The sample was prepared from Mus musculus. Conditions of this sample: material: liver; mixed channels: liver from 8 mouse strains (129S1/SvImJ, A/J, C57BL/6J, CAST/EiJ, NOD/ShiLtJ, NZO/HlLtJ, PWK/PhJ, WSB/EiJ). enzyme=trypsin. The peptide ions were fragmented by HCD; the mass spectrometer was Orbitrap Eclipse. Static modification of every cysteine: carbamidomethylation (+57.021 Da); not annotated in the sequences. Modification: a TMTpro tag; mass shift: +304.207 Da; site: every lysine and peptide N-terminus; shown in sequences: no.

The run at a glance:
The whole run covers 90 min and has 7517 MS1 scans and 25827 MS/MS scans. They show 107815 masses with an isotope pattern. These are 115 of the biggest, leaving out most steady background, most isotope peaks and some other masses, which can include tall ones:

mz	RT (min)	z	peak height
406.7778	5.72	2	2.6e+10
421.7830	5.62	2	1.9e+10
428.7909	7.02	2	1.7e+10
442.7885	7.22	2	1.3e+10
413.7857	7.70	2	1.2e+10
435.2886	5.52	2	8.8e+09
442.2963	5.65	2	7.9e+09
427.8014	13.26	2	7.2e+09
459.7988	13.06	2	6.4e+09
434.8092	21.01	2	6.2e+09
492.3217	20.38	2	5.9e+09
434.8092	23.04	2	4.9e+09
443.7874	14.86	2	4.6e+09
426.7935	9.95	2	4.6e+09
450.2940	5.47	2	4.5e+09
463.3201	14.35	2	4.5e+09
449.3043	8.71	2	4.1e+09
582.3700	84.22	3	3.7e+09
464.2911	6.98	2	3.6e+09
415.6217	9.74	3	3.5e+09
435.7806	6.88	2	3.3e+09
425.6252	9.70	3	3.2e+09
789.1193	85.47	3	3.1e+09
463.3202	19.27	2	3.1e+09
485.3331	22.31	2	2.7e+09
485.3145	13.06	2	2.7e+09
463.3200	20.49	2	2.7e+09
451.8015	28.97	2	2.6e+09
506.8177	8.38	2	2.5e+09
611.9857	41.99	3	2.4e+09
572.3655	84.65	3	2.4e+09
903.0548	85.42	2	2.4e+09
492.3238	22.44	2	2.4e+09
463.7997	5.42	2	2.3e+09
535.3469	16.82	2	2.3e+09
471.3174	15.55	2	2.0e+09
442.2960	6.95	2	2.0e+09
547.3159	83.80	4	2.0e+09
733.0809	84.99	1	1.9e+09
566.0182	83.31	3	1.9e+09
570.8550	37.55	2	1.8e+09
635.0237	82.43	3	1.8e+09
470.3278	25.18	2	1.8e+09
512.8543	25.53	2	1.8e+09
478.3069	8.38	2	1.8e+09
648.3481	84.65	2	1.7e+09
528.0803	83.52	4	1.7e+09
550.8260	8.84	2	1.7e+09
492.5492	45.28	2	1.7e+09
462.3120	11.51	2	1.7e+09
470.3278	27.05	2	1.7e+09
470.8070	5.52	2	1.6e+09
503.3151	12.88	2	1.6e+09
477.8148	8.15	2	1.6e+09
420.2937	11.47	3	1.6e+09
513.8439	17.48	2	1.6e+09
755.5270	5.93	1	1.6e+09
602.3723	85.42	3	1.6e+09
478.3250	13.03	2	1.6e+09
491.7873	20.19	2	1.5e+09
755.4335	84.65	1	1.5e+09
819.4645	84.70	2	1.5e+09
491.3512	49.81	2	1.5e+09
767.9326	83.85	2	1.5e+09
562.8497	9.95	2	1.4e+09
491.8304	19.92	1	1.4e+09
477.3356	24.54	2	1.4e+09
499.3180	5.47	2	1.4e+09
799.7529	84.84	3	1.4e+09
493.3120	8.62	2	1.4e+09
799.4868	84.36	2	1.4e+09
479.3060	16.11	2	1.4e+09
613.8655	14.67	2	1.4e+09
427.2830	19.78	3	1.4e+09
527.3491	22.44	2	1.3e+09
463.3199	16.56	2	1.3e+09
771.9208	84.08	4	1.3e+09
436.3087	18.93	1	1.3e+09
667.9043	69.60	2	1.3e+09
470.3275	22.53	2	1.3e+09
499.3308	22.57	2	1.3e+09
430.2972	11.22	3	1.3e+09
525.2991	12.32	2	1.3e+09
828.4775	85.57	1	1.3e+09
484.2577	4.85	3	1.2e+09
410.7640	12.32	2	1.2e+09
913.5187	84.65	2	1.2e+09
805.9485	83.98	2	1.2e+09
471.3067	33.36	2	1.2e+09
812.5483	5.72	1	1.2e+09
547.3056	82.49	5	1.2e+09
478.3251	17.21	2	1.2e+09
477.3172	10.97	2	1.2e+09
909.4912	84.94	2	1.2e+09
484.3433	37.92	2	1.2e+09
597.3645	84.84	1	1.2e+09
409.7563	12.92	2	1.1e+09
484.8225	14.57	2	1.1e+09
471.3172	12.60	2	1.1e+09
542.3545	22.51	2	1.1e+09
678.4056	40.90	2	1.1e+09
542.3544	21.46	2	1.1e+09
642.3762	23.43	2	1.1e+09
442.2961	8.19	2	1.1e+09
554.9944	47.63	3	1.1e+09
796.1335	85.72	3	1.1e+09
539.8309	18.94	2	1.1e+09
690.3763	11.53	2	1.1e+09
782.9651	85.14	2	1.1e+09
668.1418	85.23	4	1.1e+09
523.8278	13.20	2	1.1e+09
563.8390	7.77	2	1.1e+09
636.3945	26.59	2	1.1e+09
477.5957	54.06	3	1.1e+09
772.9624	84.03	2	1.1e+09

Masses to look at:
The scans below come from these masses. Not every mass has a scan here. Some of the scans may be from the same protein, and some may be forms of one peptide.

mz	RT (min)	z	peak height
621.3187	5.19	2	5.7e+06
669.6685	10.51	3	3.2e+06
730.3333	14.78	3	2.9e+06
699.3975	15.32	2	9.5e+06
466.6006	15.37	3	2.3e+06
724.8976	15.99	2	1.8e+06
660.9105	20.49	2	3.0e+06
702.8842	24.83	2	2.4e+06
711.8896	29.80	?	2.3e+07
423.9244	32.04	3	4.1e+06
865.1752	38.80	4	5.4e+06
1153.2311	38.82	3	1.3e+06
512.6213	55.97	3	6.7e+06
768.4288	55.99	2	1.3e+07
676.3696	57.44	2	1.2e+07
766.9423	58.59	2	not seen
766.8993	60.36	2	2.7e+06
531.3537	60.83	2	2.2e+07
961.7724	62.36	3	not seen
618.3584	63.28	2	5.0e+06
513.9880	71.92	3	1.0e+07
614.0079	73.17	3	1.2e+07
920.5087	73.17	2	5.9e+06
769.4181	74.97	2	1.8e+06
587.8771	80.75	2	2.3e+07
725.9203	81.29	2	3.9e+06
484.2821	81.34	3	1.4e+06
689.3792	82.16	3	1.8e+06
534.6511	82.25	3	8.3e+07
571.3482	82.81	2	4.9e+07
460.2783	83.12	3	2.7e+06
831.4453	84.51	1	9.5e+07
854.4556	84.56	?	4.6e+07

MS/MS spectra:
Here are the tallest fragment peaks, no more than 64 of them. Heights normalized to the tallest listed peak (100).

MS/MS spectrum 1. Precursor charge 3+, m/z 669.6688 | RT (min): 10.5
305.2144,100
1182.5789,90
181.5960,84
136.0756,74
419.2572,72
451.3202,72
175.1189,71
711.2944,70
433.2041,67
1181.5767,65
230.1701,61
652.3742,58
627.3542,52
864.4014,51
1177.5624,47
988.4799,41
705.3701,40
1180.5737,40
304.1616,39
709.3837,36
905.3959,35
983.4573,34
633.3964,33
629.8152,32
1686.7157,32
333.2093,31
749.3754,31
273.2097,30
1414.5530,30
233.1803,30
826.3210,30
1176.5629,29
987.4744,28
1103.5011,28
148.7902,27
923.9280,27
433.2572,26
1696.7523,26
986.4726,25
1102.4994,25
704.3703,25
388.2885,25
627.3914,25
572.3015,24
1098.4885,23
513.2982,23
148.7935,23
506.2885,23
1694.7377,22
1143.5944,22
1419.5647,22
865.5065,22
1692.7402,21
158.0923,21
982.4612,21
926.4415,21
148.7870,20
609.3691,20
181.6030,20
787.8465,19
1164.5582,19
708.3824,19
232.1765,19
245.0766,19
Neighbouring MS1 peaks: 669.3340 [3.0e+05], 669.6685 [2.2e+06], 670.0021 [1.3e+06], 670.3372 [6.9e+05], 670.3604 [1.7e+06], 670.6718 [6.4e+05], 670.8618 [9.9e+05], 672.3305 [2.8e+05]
Candidate: NSQDDYDEERK (99%)
From: Signal recognition particle subunit SRP72 (Srp72, F8VQC1)
Peak assignments:
305.2144: cleaved tag
136.0756: Y immonium
419.2572: b1
451.3202: y1
864.4014: b5
629.8152: y7++
749.3754: b4
433.2572: y4++
572.3015: y6++
506.2885: b2
1143.5944: y6
865.5065: y4

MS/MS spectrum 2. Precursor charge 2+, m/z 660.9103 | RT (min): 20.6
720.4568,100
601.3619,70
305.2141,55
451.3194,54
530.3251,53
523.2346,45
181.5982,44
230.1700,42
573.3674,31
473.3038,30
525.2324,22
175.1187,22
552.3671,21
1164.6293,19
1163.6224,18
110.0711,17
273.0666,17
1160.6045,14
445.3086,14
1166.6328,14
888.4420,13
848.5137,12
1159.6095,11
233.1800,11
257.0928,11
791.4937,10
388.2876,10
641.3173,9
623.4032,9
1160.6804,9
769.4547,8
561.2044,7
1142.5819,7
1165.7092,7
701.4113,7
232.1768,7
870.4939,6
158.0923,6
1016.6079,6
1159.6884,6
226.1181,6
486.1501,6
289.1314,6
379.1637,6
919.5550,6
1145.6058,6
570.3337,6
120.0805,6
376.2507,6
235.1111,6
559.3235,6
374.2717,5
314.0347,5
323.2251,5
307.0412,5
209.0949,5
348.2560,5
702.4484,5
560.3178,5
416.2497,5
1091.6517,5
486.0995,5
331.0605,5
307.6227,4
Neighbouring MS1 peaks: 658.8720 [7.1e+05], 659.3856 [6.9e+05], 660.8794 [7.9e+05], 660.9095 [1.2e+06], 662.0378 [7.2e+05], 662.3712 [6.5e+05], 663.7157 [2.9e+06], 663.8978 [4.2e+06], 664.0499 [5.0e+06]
Candidate: PAGAPATK (99%)
From: Signal recognition particle subunit SRP72 (Srp72, F8VQC1)
Peak assignments:
720.4568: y4
601.3619: b4
305.2141: cleaved tag
451.3194: y1
530.3251: b3
573.3674: a4
473.3038: b2
552.3671: y2
445.3086: a2
848.5137: y6
791.4937: y5
623.4032: y3
769.4547: b6
870.4939: b7
226.1181: int(GAP)
919.5550: y7
374.2717: a1
702.4484: y4-H2O
416.2497: y6-NH3++

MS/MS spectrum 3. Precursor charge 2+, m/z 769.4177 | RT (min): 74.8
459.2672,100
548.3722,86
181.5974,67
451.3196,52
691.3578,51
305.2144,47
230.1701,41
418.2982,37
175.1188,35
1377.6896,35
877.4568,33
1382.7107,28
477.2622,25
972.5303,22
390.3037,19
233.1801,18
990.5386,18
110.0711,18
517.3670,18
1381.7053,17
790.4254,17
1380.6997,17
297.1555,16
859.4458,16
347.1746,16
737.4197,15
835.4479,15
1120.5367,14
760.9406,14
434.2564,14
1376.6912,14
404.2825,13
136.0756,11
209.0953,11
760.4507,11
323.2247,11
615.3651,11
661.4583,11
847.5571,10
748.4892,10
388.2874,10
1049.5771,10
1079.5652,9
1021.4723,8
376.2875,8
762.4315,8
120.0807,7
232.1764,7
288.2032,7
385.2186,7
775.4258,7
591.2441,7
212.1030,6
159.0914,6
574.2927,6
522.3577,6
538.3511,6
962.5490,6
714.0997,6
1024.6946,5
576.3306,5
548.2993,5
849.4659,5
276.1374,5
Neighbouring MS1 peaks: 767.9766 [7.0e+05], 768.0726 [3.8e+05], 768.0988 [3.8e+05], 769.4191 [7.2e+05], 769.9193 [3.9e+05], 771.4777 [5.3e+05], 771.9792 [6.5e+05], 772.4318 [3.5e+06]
Candidate: IVSSSWDGNLR (99%)
From: DDB1- and CUL4-associated factor 11 (Dcaf11, Q91VU6)
Peak assignments:
459.2672: y4
305.2144: cleaved tag
418.2982: b1
175.1188: y1
390.3037: a1
517.3670: b2
1120.5367: y10
760.4507: b5-H2O
1079.5652: b7
1021.4723: y9
288.2032: y2
385.2186: y3-NH3
159.0914: W immonium
574.2927: y5

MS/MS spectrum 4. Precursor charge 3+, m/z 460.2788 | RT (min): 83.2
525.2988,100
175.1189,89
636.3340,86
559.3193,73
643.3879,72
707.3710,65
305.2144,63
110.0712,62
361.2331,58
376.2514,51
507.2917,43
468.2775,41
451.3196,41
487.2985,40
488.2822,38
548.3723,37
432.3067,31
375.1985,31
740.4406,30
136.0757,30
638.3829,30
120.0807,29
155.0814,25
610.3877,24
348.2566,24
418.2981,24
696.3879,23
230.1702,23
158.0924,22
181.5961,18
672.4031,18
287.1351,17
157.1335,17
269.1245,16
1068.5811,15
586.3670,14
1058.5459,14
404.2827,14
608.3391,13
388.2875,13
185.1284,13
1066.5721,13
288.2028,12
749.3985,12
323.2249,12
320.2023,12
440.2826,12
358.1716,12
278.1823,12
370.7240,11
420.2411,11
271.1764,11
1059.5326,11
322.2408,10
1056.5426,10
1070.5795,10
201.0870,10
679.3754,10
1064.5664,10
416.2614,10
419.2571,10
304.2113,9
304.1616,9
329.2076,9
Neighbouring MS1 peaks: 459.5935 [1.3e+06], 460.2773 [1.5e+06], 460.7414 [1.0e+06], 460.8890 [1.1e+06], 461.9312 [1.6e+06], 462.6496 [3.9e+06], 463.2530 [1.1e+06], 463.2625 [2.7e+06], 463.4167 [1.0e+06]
Candidate: YGLPGVAQLR at M+1 (99%)
From: Endonuclease G, mitochondrial (Endog, O08600)
Peak assignments:
525.2988: b2
175.1189: y1
643.3879: y6
305.2144: cleaved tag
507.2917: b2-H2O
468.2775: b1
487.2985: y4
740.4406: y7
136.0757: Y immonium
638.3829: b3
610.3877: a3
158.0924: y1-NH3
586.3670: y5
288.2028: y2
440.2826: a1
370.7240: y7++
271.1764: y2-NH3
416.2614: y3

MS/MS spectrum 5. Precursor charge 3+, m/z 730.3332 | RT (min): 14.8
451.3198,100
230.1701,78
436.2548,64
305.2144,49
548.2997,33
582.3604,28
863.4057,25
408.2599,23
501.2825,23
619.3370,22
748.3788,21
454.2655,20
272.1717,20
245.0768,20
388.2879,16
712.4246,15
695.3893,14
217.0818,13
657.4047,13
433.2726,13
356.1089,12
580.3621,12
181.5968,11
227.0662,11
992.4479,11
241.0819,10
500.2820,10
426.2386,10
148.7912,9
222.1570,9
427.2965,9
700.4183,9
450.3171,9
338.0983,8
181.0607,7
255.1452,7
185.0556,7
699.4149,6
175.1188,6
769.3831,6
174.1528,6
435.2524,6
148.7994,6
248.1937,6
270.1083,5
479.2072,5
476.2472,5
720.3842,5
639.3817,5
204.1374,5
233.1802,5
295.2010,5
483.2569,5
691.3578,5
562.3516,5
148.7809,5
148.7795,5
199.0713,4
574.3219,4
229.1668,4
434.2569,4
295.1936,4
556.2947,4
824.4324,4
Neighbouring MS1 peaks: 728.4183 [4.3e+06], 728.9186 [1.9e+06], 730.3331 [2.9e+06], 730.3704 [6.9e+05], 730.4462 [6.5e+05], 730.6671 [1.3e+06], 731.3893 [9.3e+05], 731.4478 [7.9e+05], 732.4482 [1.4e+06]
Candidate: QDAEDEEDEEDEK (99%)
From: Nuclear migration protein nudC (Nudc, O35685)
Peak assignments:
451.3198: y1
305.2144: cleaved tag
548.2997: b2
863.4057: b5
619.3370: b3
748.3788: b4
695.3893: y3
433.2726: b1
580.3621: y2
992.4479: b6
720.3842: a4
562.3516: y2-H2O
824.4324: y4

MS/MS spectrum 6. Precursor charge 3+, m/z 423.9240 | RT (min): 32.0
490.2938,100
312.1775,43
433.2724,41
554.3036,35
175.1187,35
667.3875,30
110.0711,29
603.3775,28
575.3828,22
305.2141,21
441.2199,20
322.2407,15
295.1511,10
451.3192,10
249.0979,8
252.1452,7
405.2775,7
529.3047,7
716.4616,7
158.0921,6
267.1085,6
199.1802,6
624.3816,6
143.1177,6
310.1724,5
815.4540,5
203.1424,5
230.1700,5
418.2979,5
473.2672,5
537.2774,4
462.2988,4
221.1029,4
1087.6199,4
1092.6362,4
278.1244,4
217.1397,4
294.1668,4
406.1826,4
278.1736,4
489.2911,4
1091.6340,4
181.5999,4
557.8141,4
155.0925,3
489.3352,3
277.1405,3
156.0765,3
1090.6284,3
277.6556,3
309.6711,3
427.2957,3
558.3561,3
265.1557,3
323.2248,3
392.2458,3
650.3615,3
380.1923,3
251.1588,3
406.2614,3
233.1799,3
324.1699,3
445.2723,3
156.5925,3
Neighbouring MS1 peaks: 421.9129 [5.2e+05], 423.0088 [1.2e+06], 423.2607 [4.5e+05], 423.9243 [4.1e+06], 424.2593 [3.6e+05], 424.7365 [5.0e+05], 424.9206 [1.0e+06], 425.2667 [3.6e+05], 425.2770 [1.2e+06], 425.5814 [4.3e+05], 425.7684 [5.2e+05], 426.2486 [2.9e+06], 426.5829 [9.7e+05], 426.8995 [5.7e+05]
Candidate: QGILLEHR (99%)
From: Peroxiredoxin-like 2A (Prxl2a, Q9CYH2)
Peak assignments:
490.2938: b2
312.1775: y2
433.2724: b1
554.3036: y4
175.1187: y1
667.3875: y5
110.0711: H immonium
603.3775: b3
575.3828: a3
305.2141: cleaved tag
441.2199: y3
295.1511: y2-NH3
249.0979: int(EH-H2O)
405.2775: a1
716.4616: b4
158.0921: y1-NH3
267.1085: int(EH)
473.2672: b2-NH3
537.2774: y4-NH3
462.2988: a2
294.1668: y2-H2O
277.6556: y4++
650.3615: y5-NH3
380.1923: int(LEH)
156.5925: y2++

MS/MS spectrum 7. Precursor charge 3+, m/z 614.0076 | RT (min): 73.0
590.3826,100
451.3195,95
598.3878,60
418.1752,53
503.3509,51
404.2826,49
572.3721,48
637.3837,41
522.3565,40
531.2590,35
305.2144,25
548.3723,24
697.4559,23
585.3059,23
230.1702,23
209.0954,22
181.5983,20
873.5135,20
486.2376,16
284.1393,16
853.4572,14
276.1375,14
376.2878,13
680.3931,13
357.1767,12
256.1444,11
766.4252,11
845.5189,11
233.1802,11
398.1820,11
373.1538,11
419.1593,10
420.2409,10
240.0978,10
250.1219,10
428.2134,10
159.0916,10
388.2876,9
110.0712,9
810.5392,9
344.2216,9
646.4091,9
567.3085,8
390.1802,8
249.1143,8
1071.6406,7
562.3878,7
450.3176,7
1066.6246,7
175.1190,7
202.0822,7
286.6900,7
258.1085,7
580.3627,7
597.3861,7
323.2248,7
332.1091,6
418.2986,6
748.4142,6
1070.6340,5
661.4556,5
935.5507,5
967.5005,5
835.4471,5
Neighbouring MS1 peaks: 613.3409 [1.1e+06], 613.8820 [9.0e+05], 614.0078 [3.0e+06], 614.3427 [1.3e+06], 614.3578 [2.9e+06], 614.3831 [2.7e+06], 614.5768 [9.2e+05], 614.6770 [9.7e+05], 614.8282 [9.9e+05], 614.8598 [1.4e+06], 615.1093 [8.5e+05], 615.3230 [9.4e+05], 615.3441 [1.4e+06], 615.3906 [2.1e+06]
Candidate: VVSPWNSEDAK (99%)
From: Pyruvate dehydrogenase E1 component subunit beta, mitochondrial (Pdhb, Q9D051)
Peak assignments:
590.3826: b3
451.3195: y1
503.3509: b2
404.2826: b1
572.3721: b3-H2O
637.3837: y3
522.3565: y2
305.2144: cleaved tag
873.5135: b5
284.1393: int(PW)
853.4572: y5
376.2878: a1
256.1444: int(PW-CO)
766.4252: y4
845.5189: a5
398.1820: int(PWN)
159.0916: W immonium
562.3878: a3
202.0822: int(NS)
332.1091: int(SED)
748.4142: y4-H2O
967.5005: y6
835.4471: y5-H2O

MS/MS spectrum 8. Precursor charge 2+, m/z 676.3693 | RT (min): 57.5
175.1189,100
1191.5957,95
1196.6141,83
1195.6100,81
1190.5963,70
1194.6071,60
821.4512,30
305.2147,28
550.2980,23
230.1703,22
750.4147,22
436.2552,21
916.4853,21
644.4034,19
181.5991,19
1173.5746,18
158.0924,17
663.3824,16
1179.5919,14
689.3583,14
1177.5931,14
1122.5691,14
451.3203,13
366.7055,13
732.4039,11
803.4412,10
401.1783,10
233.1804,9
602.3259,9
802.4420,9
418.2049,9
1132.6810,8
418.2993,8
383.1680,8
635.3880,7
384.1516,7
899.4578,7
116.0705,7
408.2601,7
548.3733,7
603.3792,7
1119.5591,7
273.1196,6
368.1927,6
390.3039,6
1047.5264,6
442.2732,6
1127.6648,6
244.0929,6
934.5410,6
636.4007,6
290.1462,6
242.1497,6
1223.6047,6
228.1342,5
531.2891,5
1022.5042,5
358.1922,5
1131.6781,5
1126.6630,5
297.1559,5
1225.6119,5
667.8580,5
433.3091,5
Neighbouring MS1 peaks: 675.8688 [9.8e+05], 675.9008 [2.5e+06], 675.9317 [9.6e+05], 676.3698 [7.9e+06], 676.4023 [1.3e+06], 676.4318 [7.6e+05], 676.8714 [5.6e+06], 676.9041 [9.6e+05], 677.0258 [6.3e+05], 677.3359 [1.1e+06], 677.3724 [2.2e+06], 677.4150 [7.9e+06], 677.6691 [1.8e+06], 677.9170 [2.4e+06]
Candidate: MNLSAIQDR (99%)
From: ADP-ribosylation factor-like protein 8B (Arl8b, Q9CQW2) (or a close relative)
Peak assignments:
175.1189: y1
821.4512: b5
305.2147: cleaved tag
550.2980: b2
750.4147: b4
436.2552: b1
916.4853: y8
158.0924: y1-NH3
663.3824: b3
689.3583: y6
732.4039: b4-H2O
803.4412: b5-H2O
401.1783: y3-NH3
602.3259: y5
802.4420: y7
418.2049: y3
635.3880: a3
899.4578: y8-NH3
408.2601: a1
273.1196: y2-NH3
934.5410: b6
290.1462: y2
531.2891: y4
667.8580: precursor-NH3++

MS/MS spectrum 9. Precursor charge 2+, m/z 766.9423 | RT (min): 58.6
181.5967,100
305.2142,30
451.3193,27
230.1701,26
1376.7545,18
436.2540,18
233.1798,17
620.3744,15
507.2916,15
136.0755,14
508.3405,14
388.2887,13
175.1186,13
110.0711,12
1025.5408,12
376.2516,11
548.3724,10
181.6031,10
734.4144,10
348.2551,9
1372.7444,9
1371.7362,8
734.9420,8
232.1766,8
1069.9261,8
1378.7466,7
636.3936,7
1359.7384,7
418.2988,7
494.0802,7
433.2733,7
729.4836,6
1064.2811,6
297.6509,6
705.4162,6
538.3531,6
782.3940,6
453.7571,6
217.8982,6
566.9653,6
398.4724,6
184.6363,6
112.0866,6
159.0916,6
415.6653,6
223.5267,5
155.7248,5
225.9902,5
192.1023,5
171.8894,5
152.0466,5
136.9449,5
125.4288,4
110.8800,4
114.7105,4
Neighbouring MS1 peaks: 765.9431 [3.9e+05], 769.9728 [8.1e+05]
Candidate: MALNYQGK (99%)
From: Phospholipid-transporting ATPase 11C (Atp11c, Q9QZW0)
Peak assignments:
305.2142: cleaved tag
451.3193: y1
436.2540: b1
620.3744: b3
507.2916: b2
136.0755: Y immonium
508.3405: y2
1025.5408: b6
734.4144: b4
636.3936: y3

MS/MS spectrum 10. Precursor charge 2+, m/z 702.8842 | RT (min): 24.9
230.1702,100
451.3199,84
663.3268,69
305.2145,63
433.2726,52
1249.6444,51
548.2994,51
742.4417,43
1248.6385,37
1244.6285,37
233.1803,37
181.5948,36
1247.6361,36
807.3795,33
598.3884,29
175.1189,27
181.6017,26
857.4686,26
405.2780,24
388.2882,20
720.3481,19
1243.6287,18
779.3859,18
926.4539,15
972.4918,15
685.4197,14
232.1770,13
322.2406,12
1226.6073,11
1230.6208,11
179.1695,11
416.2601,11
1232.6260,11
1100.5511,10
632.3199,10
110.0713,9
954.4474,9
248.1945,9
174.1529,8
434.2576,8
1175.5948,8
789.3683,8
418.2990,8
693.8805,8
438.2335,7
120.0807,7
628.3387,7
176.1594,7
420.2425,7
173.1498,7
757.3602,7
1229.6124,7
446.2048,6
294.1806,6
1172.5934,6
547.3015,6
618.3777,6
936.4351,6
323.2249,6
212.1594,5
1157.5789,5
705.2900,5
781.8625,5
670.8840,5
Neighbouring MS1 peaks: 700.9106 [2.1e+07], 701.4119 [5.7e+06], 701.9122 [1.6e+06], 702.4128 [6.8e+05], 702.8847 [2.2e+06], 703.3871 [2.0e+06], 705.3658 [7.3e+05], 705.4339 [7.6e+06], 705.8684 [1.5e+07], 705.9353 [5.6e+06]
Candidate: QDDGSFK (99%)
From: Protein-glutamine gamma-glutamyltransferase K (Tgm1, Q9JLF6)
Peak assignments:
451.3199: y1
663.3268: b3
305.2145: cleaved tag
433.2726: b1
548.2994: b2
742.4417: y4
807.3795: b5
598.3884: y2
857.4686: y5
405.2780: a1
720.3481: b4
779.3859: a5
926.4539: a6
972.4918: y6
685.4197: y3
954.4474: b6
789.3683: b5-H2O
693.8805: precursor-H2O++
120.0807: F immonium
936.4351: b6-H2O

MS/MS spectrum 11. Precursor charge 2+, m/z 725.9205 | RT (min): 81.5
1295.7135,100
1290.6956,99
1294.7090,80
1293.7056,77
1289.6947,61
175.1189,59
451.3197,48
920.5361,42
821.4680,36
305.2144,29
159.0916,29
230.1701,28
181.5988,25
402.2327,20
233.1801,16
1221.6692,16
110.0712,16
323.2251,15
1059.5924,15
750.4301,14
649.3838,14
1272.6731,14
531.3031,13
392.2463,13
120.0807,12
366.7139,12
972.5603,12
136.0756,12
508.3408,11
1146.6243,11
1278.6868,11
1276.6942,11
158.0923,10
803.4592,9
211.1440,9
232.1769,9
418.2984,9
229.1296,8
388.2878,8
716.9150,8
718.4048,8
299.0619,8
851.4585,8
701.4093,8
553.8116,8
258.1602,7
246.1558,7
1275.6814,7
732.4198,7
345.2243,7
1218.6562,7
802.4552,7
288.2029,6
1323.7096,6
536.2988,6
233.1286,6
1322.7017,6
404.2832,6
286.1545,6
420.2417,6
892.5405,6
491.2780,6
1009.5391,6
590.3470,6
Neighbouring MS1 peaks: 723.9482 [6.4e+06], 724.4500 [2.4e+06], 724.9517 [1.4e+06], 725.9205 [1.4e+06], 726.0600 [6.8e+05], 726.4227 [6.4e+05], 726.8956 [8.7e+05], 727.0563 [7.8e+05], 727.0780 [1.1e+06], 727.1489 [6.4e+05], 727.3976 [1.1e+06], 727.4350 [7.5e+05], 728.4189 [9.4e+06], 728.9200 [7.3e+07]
Candidate: SSGLTAVWVAR (99%)
From: Coatomer subunit alpha (Copa, Q8CIE6)
Peak assignments:
175.1189: y1
920.5361: b7
821.4680: b6
305.2144: cleaved tag
159.0916: W immonium
1059.5924: y10
750.4301: b5
649.3838: b4
531.3031: y4
392.2463: b1
972.5603: y9
158.0923: y1-NH3
803.4592: b6-H2O
229.1296: y2-NH3
716.9150: precursor-H2O++
701.4093: y6
246.1558: y2
732.4198: b5-H2O
345.2243: y3
802.4552: y7
536.2988: b3
892.5405: a7

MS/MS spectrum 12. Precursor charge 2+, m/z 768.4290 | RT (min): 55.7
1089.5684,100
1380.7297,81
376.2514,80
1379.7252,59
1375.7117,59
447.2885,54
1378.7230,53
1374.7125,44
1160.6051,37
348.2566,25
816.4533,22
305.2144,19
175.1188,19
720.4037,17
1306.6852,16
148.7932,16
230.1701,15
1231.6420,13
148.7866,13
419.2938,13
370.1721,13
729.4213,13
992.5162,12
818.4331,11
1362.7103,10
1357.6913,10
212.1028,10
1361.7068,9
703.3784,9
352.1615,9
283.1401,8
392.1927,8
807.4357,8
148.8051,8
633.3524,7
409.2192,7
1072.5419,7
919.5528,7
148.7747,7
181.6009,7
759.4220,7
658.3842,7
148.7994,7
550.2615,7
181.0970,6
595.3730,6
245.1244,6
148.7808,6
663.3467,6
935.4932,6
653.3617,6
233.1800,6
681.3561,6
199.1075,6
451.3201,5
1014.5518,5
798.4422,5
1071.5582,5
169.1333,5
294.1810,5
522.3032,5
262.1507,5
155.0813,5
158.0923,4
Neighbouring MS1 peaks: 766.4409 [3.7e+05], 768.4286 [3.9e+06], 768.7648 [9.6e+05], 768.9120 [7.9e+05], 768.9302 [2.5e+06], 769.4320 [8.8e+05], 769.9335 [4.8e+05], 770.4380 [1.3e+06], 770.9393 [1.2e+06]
Candidate: AAPGGASPTIFSR (99%)
From: Adenosine 5'-monophosphoramidase HINT2 (Hint2, Q9D0S9)
Peak assignments:
1089.5684: y11
376.2514: b1
447.2885: b2
1160.6051: y12
348.2566: a1
816.4533: b7
305.2144: cleaved tag
175.1188: y1
720.4037: y6
419.2938: a2
370.1721: int(PGGAS)
729.4213: b6
992.5162: y10
212.1028: int(PGG)
703.3784: y6-NH3
283.1401: int(APGG)
392.1927: y3-NH3
807.4357: y7
409.2192: y3
1072.5419: y11-NH3
759.4220: precursor-H2O++
658.3842: b5
181.0970: int(PT-H2O)
245.1244: y2-NH3
935.4932: y9
199.1075: int(PT)
1014.5518: b9
798.4422: b7-H2O
1071.5582: y11-H2O
522.3032: y4
262.1507: y2
155.0813: int(PG)
158.0923: y1-NH3

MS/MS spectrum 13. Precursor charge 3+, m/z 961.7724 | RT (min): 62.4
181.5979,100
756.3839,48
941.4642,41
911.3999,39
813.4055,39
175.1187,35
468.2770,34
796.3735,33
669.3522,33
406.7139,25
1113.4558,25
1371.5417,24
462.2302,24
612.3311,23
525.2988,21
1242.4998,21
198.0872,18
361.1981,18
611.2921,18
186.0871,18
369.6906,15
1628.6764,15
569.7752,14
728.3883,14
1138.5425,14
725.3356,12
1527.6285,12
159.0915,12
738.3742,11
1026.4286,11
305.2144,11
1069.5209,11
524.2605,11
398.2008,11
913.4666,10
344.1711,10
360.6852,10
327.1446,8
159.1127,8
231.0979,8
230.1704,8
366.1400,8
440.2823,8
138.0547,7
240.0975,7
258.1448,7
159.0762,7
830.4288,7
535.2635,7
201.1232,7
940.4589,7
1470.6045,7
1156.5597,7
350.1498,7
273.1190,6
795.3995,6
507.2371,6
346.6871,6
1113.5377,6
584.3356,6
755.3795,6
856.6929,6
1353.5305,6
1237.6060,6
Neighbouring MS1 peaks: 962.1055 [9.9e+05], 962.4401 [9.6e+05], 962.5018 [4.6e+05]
Candidate: YGSGSGQQSVTGVEESDDANSYWR (99%)
From: Stromal cell-derived factor 2-like protein 1 (Sdf2l1, Q9ESP1)
Peak assignments:
756.3839: b5
941.4642: b7
911.3999: y7
813.4055: b6
175.1187: y1
468.2770: b1
796.3735: y6
669.3522: b4
1113.4558: y9
1371.5417: y11
612.3311: b3
525.2988: b2
1242.4998: y10
361.1981: y2
611.2921: y4
186.0871: int(GQ)
1628.6764: y14
728.3883: a5
1138.5425: b9-H2O
725.3356: y5
1527.6285: y13
159.0915: W immonium
738.3742: b5-H2O
1026.4286: y8
305.2144: cleaved tag
1069.5209: b8
524.2605: y3
913.4666: a7
344.1711: y2-NH3
440.2823: a1
258.1448: int(VTG)
159.0762: int(TG)
201.1232: int(VT)
1470.6045: y12
1156.5597: b9
350.1498: int(YW)
273.1190: int(SGQ)
795.3995: b6-H2O
507.2371: y3-NH3
584.3356: a3
1353.5305: y11-H2O
1237.6060: b10-H2O

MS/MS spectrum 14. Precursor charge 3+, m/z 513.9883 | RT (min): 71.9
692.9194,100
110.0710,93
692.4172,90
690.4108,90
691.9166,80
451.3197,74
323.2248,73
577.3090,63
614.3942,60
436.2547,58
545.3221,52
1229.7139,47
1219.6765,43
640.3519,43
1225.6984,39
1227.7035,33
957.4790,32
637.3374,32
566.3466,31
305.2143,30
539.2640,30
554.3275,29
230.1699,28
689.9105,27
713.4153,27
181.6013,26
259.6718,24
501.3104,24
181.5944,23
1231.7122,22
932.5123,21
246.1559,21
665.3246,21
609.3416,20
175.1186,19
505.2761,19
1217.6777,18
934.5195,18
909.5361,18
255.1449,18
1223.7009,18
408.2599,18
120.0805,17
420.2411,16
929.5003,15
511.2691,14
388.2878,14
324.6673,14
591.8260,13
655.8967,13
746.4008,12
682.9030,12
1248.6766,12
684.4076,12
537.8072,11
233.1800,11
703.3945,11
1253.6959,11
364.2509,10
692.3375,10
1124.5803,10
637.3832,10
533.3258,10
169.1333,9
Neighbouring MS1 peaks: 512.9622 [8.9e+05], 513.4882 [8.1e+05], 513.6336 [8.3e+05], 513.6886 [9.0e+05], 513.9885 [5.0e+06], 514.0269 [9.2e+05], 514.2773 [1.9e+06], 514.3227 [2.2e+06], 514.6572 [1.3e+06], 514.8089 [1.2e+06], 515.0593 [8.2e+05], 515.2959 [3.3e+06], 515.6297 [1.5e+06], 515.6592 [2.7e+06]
Candidate: GRLPVFDK (60%); GRIPVFDK (35%)
From: Cytochrome P450 2C50 (Cyp2c50, Q91X77) (or a close relative)
Peak assignments, taking the likeliest candidate:
451.3197: y1
614.3942: b3-NH3
545.3221: b7++
566.3466: y2
305.2143: cleaved tag
713.4153: y3
259.6718: b2++
501.3104: b2-NH3
909.5361: y5
120.0805: F immonium

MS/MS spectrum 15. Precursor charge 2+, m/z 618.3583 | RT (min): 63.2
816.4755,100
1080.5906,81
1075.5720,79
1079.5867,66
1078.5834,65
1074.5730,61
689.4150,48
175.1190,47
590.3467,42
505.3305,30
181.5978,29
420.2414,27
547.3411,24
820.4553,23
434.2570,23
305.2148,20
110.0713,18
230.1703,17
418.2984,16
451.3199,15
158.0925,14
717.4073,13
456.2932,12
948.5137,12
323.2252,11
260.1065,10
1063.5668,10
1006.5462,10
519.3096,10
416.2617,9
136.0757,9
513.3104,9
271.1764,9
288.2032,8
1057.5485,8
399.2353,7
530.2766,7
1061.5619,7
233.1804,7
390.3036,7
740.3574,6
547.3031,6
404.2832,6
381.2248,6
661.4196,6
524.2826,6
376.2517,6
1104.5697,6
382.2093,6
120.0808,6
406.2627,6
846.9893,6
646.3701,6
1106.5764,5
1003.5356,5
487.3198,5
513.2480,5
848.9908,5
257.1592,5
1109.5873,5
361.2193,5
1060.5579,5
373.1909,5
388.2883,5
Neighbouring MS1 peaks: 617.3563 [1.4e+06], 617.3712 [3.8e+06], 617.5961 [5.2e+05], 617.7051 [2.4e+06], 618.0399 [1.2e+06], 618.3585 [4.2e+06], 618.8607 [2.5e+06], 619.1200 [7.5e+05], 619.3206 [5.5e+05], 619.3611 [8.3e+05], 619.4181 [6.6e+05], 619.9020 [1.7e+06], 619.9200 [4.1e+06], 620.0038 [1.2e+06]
Candidate: DVAVMQLR (99%)
From: Coatomer subunit alpha (Copa, Q8CIE6)
Peak assignments:
816.4755: y7
689.4150: b4
175.1190: y1
590.3467: b3
420.2414: b1
820.4553: b5
305.2148: cleaved tag
158.0925: y1-NH3
717.4073: y6
948.5137: b6
519.3096: b2
416.2617: y3
271.1764: y2-NH3
288.2032: y2
399.2353: y3-NH3
530.2766: y4-NH3
547.3031: y4
661.4196: a4
646.3701: y5
373.1909: int(MQL)

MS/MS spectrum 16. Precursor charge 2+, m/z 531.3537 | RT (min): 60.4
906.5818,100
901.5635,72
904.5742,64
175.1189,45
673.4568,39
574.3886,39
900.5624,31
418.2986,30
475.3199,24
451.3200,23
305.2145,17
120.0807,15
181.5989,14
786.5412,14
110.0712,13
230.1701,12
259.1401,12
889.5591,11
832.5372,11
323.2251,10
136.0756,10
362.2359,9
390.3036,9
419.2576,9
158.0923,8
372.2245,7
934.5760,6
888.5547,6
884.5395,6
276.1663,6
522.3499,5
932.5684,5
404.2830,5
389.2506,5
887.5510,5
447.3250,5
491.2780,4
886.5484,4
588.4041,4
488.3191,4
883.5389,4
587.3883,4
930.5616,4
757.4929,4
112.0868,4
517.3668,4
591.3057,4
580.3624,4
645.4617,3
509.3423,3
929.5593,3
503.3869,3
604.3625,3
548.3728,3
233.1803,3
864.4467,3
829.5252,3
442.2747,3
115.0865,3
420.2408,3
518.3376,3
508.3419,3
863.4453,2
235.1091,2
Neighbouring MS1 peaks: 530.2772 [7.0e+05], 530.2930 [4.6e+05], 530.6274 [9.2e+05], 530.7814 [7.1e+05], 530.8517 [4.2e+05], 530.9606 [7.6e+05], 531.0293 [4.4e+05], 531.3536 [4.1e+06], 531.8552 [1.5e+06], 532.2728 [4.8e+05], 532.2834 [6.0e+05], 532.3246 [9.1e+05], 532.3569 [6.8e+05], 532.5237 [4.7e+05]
Candidate: GIVVLTR (98%)
From: 3-alpha-hydroxysteroid dehydrogenase type 1 (Akr1c14, Q91WT7)
Peak assignments:
175.1189: y1
673.4568: b4
574.3886: b3
475.3199: b2
305.2145: cleaved tag
786.5412: b5
259.1401: y2-NH3
362.2359: b1
158.0923: y1-NH3
372.2245: y3-NH3
276.1663: y2
522.3499: precursor-H2O++
389.2506: y3
447.3250: a2
488.3191: y4
587.3883: y5
112.0868: R-NH3 immonium
645.4617: a4

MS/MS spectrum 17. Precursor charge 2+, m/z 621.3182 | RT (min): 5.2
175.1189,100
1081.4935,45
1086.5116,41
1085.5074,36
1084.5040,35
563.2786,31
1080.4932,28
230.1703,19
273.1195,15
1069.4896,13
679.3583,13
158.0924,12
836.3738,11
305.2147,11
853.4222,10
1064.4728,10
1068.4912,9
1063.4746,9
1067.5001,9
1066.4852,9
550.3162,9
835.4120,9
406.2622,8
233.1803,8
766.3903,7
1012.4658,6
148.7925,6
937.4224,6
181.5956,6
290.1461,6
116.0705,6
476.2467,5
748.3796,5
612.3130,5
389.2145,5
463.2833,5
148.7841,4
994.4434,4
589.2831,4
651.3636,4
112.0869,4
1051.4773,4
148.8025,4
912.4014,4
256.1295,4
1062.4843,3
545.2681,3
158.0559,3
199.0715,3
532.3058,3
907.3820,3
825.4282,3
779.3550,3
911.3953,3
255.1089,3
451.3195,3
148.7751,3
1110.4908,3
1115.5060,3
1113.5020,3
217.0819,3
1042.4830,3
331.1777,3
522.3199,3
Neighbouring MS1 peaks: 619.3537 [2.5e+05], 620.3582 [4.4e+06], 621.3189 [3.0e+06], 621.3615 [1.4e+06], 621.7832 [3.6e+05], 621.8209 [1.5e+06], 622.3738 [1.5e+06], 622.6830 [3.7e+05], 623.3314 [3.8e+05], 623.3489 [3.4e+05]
Candidate: TGSESSVDR (99%)
From: Coatomer subunit gamma-2 (Copg2, Q9QXK3)
Peak assignments:
175.1189: y1
563.2786: y5
273.1195: y2-NH3
679.3583: b4
158.0924: y1-NH3
836.3738: y8
305.2147: cleaved tag
853.4222: b6
550.3162: b3
835.4120: b6-H2O
406.2622: b1
766.3903: b5
290.1461: y2
476.2467: y4
748.3796: b5-H2O
612.3130: precursor-H2O++
389.2145: y3
463.2833: b2
651.3636: a4
112.0869: R-NH3 immonium
545.2681: y5-H2O
199.0715: int(SE-H2O)
532.3058: b3-H2O
825.4282: a6
779.3550: y7
217.0819: int(SE)
522.3199: a3

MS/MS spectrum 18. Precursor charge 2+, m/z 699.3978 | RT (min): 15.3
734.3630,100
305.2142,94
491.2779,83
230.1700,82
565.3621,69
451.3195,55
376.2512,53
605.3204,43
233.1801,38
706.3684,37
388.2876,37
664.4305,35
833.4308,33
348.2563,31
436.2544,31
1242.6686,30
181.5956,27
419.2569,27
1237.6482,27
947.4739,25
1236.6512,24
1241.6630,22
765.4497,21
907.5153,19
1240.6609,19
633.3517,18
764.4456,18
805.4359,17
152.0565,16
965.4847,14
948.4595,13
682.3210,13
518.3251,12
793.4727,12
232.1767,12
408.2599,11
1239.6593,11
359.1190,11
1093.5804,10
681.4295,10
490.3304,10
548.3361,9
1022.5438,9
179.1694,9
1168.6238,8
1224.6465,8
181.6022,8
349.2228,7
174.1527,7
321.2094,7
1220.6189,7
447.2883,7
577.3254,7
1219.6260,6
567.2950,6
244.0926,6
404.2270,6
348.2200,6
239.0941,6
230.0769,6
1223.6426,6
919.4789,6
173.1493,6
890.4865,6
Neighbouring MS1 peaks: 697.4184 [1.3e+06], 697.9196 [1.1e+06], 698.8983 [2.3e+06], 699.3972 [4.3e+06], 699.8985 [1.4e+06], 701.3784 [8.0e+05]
Candidate: ADNEVNK (99%)
From: Phospholipid-transporting ATPase 11C (Atp11c, Q9QZW0)
Peak assignments:
734.3630: b4
305.2142: cleaved tag
491.2779: b2
565.3621: y2
451.3195: y1
376.2512: b1
605.3204: b3
706.3684: a4
664.4305: y3
833.4308: b5
348.2563: a1
947.4739: b6
907.5153: y5
805.4359: a5
793.4727: y4
359.1190: int(DNE)
548.3361: y2-NH3
1022.5438: y6
577.3254: a3
244.0926: int(NE)
230.0769: int(DN)
919.4789: a6
890.4865: y5-NH3

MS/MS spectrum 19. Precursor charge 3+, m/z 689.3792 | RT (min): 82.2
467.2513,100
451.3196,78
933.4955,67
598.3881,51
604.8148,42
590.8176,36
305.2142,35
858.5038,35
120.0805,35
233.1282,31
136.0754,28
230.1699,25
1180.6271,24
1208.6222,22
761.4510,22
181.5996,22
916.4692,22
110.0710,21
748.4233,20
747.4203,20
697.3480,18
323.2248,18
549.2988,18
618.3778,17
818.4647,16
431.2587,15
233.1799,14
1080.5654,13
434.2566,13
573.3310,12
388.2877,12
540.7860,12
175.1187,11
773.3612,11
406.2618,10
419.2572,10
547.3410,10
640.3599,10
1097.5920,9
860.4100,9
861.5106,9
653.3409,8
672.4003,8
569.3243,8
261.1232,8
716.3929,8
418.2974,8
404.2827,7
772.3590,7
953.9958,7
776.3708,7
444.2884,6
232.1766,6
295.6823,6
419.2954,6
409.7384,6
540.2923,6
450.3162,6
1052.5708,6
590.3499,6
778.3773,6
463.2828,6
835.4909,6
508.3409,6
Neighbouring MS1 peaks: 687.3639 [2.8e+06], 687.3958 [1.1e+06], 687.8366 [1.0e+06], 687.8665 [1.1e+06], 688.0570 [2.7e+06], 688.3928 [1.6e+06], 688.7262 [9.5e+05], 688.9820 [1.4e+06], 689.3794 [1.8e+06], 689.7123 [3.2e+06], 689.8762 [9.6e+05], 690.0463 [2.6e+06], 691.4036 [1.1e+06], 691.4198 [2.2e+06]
Candidate: REVEDFQPYFK (99%)
From: Peroxiredoxin-like 2A (Prxl2a, Q9CYH2)
Peak assignments:
467.2513: b5++
451.3196: y1
933.4955: b5
598.3881: y2
604.8148: b7++
305.2142: cleaved tag
858.5038: y4
120.0805: F immonium
233.1282: int(PY-CO)
136.0754: Y immonium
1180.6271: a7
1208.6222: b7
761.4510: y3
916.4692: b5-NH3
818.4647: b4
1080.5654: b6
573.3310: b2-NH3
540.7860: b6++
653.3409: b8++
672.4003: b3-NH3
261.1232: int(PY)
295.6823: b2++
409.7384: b4++
1052.5708: a6

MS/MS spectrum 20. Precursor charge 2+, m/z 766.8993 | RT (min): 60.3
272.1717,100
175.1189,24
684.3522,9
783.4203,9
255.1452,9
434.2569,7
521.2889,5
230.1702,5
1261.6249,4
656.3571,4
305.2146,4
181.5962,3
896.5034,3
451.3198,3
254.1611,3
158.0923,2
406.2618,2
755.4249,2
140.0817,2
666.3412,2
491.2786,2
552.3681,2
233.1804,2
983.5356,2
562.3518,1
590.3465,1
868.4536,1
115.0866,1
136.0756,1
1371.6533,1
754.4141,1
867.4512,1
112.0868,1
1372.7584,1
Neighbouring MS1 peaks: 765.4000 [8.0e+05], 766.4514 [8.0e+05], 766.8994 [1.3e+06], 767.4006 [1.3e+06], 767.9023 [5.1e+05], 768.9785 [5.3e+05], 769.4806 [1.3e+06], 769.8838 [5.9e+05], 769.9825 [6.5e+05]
Candidate: ESYVLSYDPR (99%)
From: Endonuclease G, mitochondrial (Endog, O08600)
Peak assignments:
272.1717: y2
175.1189: y1
684.3522: b3
783.4203: b4
255.1452: y2-NH3
434.2569: b1
521.2889: b2
1261.6249: b8
656.3571: a3
305.2146: cleaved tag
896.5034: b5
254.1611: y2-H2O
158.0923: y1-NH3
406.2618: a1
755.4249: a4
666.3412: b3-H2O
983.5356: b6
136.0756: Y immonium
112.0868: R-NH3 immonium

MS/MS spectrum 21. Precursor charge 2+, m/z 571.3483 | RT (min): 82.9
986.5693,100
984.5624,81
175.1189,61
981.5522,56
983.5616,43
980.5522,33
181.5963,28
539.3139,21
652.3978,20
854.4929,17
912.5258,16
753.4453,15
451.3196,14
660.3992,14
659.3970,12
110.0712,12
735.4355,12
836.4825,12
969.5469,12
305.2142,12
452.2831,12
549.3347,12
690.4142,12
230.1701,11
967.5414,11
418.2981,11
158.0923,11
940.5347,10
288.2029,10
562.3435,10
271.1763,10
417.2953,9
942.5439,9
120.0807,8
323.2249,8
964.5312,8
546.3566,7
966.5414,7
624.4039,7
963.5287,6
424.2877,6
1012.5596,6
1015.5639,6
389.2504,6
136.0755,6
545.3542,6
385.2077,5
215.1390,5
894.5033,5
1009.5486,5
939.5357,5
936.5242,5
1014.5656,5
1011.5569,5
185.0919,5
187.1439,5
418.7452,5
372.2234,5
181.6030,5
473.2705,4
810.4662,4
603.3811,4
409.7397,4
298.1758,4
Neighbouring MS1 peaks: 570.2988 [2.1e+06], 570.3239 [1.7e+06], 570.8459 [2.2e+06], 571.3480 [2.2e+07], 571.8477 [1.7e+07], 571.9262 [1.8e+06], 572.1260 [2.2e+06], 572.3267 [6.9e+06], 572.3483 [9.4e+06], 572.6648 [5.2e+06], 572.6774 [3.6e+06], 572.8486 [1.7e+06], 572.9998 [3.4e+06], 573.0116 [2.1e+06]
Candidate: FSLTTLR (75%); FSITTLR (20%)
From: Cytochrome P450 2C50 (Cyp2c50, Q91X77) (or a close relative)
Peak assignments, taking the likeliest candidate:
175.1189: y1
539.3139: b2
652.3978: b3
854.4929: b5
753.4453: b4
735.4355: b4-H2O
836.4825: b5-H2O
305.2142: cleaved tag
452.2831: b1
690.4142: y6
158.0923: y1-NH3
288.2029: y2
562.3435: precursor-H2O++
271.1763: y2-NH3
120.0807: F immonium
624.4039: a3
424.2877: a1
389.2504: y3
372.2234: y3-NH3
473.2705: y4-NH3
603.3811: y5

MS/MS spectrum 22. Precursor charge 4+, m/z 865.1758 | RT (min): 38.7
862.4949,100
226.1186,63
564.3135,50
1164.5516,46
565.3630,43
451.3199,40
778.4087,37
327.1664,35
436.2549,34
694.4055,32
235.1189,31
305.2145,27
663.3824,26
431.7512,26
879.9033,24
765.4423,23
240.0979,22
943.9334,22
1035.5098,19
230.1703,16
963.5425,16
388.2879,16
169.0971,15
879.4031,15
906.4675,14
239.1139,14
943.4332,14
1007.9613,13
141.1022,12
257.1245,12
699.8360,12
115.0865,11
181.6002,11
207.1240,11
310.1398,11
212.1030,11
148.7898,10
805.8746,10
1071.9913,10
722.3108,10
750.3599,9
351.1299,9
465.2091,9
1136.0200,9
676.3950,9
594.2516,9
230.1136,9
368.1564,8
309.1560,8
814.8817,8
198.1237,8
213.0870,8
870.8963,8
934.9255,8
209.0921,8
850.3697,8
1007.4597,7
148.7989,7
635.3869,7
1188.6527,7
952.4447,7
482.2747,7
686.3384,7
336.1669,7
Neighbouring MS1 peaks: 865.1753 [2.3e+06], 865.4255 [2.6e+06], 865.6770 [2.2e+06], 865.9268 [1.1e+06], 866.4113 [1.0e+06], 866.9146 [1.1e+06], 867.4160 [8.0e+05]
Candidate: MQVDQEEPHTEEQQQQPQTPAENK (99%)
From: Heat shock 70 kDa protein 4 (Hspa4, Q61316)
Peak assignments:
862.4949: y5
226.1186: int(QP)
564.3135: b2
1164.5516: b7
565.3630: y2
451.3199: y1
778.4087: b4
327.1664: int(PQT)
436.2549: b1
694.4055: y3
235.1189: int(PH)
305.2145: cleaved tag
663.3824: b3
431.7512: y5++
879.9033: b12++ isotope
765.4423: y4
943.9334: b13++ isotope
1035.5098: b6
963.5425: y6
169.0971: int(PA)
879.4031: b12++
906.4675: b5
239.1139: int(HT)
943.4332: b13++
1007.9613: b14++ isotope
141.1022: int(PA-CO)
257.1245: int(QQ)
699.8360: b9++
207.1240: int(PH-CO)
212.1030: int(QT-H2O)
805.8746: b11-H2O++
722.3108: int(PHTEEQ)
750.3599: b10++
465.2091: int(EPHT)
676.3950: y3-H2O
594.2516: int(PHTEE)
230.1136: int(QT)
368.1564: int(HTE)
309.1560: int(PQT-H2O)
814.8817: b11++
198.1237: int(QP-CO)
870.8963: b12-NH3++
934.9255: b13-NH3++
1007.4597: b14++
635.3869: a3
1188.6527: y8
482.2747: y6++
336.1669: int(PHT)

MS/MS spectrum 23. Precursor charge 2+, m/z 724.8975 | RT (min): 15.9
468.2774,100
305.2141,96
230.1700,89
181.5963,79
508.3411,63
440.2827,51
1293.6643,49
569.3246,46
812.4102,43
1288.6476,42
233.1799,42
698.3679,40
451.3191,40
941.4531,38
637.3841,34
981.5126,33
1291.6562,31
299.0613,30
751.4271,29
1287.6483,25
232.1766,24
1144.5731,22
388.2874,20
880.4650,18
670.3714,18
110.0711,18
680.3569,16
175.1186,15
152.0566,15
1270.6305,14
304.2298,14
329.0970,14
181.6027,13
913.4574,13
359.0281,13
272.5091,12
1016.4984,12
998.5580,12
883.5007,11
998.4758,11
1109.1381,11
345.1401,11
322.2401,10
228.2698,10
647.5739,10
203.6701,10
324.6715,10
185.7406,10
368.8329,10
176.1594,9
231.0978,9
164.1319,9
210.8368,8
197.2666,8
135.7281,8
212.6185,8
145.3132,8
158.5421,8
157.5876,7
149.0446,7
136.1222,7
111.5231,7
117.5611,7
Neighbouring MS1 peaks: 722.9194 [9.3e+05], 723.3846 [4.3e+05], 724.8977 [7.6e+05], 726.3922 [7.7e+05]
Candidate: YTENEGK (99%)
From: Heat shock 70 kDa protein 4 (Hspa4, Q61316)
Peak assignments:
468.2774: b1
305.2141: cleaved tag
508.3411: y2
440.2827: a1
569.3246: b2
812.4102: b4
698.3679: b3
451.3191: y1
941.4531: b5
637.3841: y3
981.5126: y6
751.4271: y4
880.4650: y5
670.3714: a3
680.3569: b3-H2O
913.4574: a5
998.4758: b6
345.1401: int(TEN)

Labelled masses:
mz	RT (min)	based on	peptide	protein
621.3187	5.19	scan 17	TGSESSVDR	Copg2
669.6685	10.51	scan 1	NSQDDYDEERK	Srp72
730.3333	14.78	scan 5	QDAEDEEDEEDEK	Nudc
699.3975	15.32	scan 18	ADNEVNK	Atp11c
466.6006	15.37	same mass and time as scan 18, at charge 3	ADNEVNK	Atp11c
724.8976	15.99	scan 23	YTENEGK	Hspa4
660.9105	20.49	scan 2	PAGAPATK	Srp72
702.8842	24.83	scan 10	QDDGSFK	Tgm1
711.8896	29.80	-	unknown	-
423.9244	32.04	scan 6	QGILLEHR	Prxl2a
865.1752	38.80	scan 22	MQVDQEEPHTEEQQQQPQTPAENK	Hspa4
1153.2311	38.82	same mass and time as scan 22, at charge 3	MQVDQEEPHTEEQQQQPQTPAENK	Hspa4
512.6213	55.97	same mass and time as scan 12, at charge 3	AAPGGASPTIFSR	Hint2
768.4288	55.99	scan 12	AAPGGASPTIFSR	Hint2
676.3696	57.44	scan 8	MNLSAIQDR	Arl8b (or a close relative)
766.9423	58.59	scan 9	MALNYQGK	Atp11c
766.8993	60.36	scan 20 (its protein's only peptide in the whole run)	ESYVLSYDPR	Endog (rests on one peptide)
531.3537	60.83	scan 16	GIVVLTR	Akr1c14
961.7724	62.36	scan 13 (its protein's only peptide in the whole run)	YGSGSGQQSVTGVEESDDANSYWR	Sdf2l1 (rests on one peptide)
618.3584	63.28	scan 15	DVAVMQLR	Copa
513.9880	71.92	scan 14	GRLPVFDK (I or L uncertain)	Cyp2c50 (or a close relative)
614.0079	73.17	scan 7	VVSPWNSEDAK	Pdhb
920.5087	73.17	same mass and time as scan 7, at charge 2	VVSPWNSEDAK	Pdhb
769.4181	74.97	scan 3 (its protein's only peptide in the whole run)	IVSSSWDGNLR	Dcaf11 (rests on one peptide)
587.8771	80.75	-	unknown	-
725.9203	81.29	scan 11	SSGLTAVWVAR	Copa
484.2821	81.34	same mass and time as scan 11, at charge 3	SSGLTAVWVAR	Copa
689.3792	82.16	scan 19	REVEDFQPYFK	Prxl2a
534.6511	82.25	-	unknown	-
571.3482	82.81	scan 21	FSLTTLR (I or L uncertain)	Cyp2c50 (or a close relative)
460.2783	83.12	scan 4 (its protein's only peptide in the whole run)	YGLPGVAQLR at M+1	Endog (rests on one peptide)
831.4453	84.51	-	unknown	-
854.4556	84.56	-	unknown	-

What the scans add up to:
- Scans 1 and 2: 2 peptides of Signal recognition particle subunit SRP72 (Srp72, F8VQC1). These scans cover residues 138-148 and 649-656 of its 671 residues.
- Scans 4 and 20: 2 peptides of Endonuclease G, mitochondrial (Endog, O08600). These scans cover residues 64-73 and 76-85 of its 294 residues.
- Scans 6 and 19: 2 peptides of Peroxiredoxin-like 2A (Prxl2a, Q9CYH2). These scans cover residues 108-118 and 181-188 of its 218 residues.
- Scans 9 and 18: 2 peptides of Phospholipid-transporting ATPase 11C (Atp11c, Q9QZW0). These scans cover residues 116-122 and 270-277 of its 1129 residues.
- Scans 11 and 15: 2 peptides of Coatomer subunit alpha (Copa, Q8CIE6). These scans cover residues 351-358 and 413-423 of its 1224 residues.
- Scans 14 and 21: 2 peptides of Cytochrome P450 2C50 (Cyp2c50, Q91X77). These scans cover residues 98-105 and 126-132 of its 490 residues. Each could also come from a close relative.
- Scans 22 and 23: 2 peptides of Heat shock 70 kDa protein 4 (Hspa4, Q61316). These scans cover residues 522-545 and 598-604 of its 841 residues.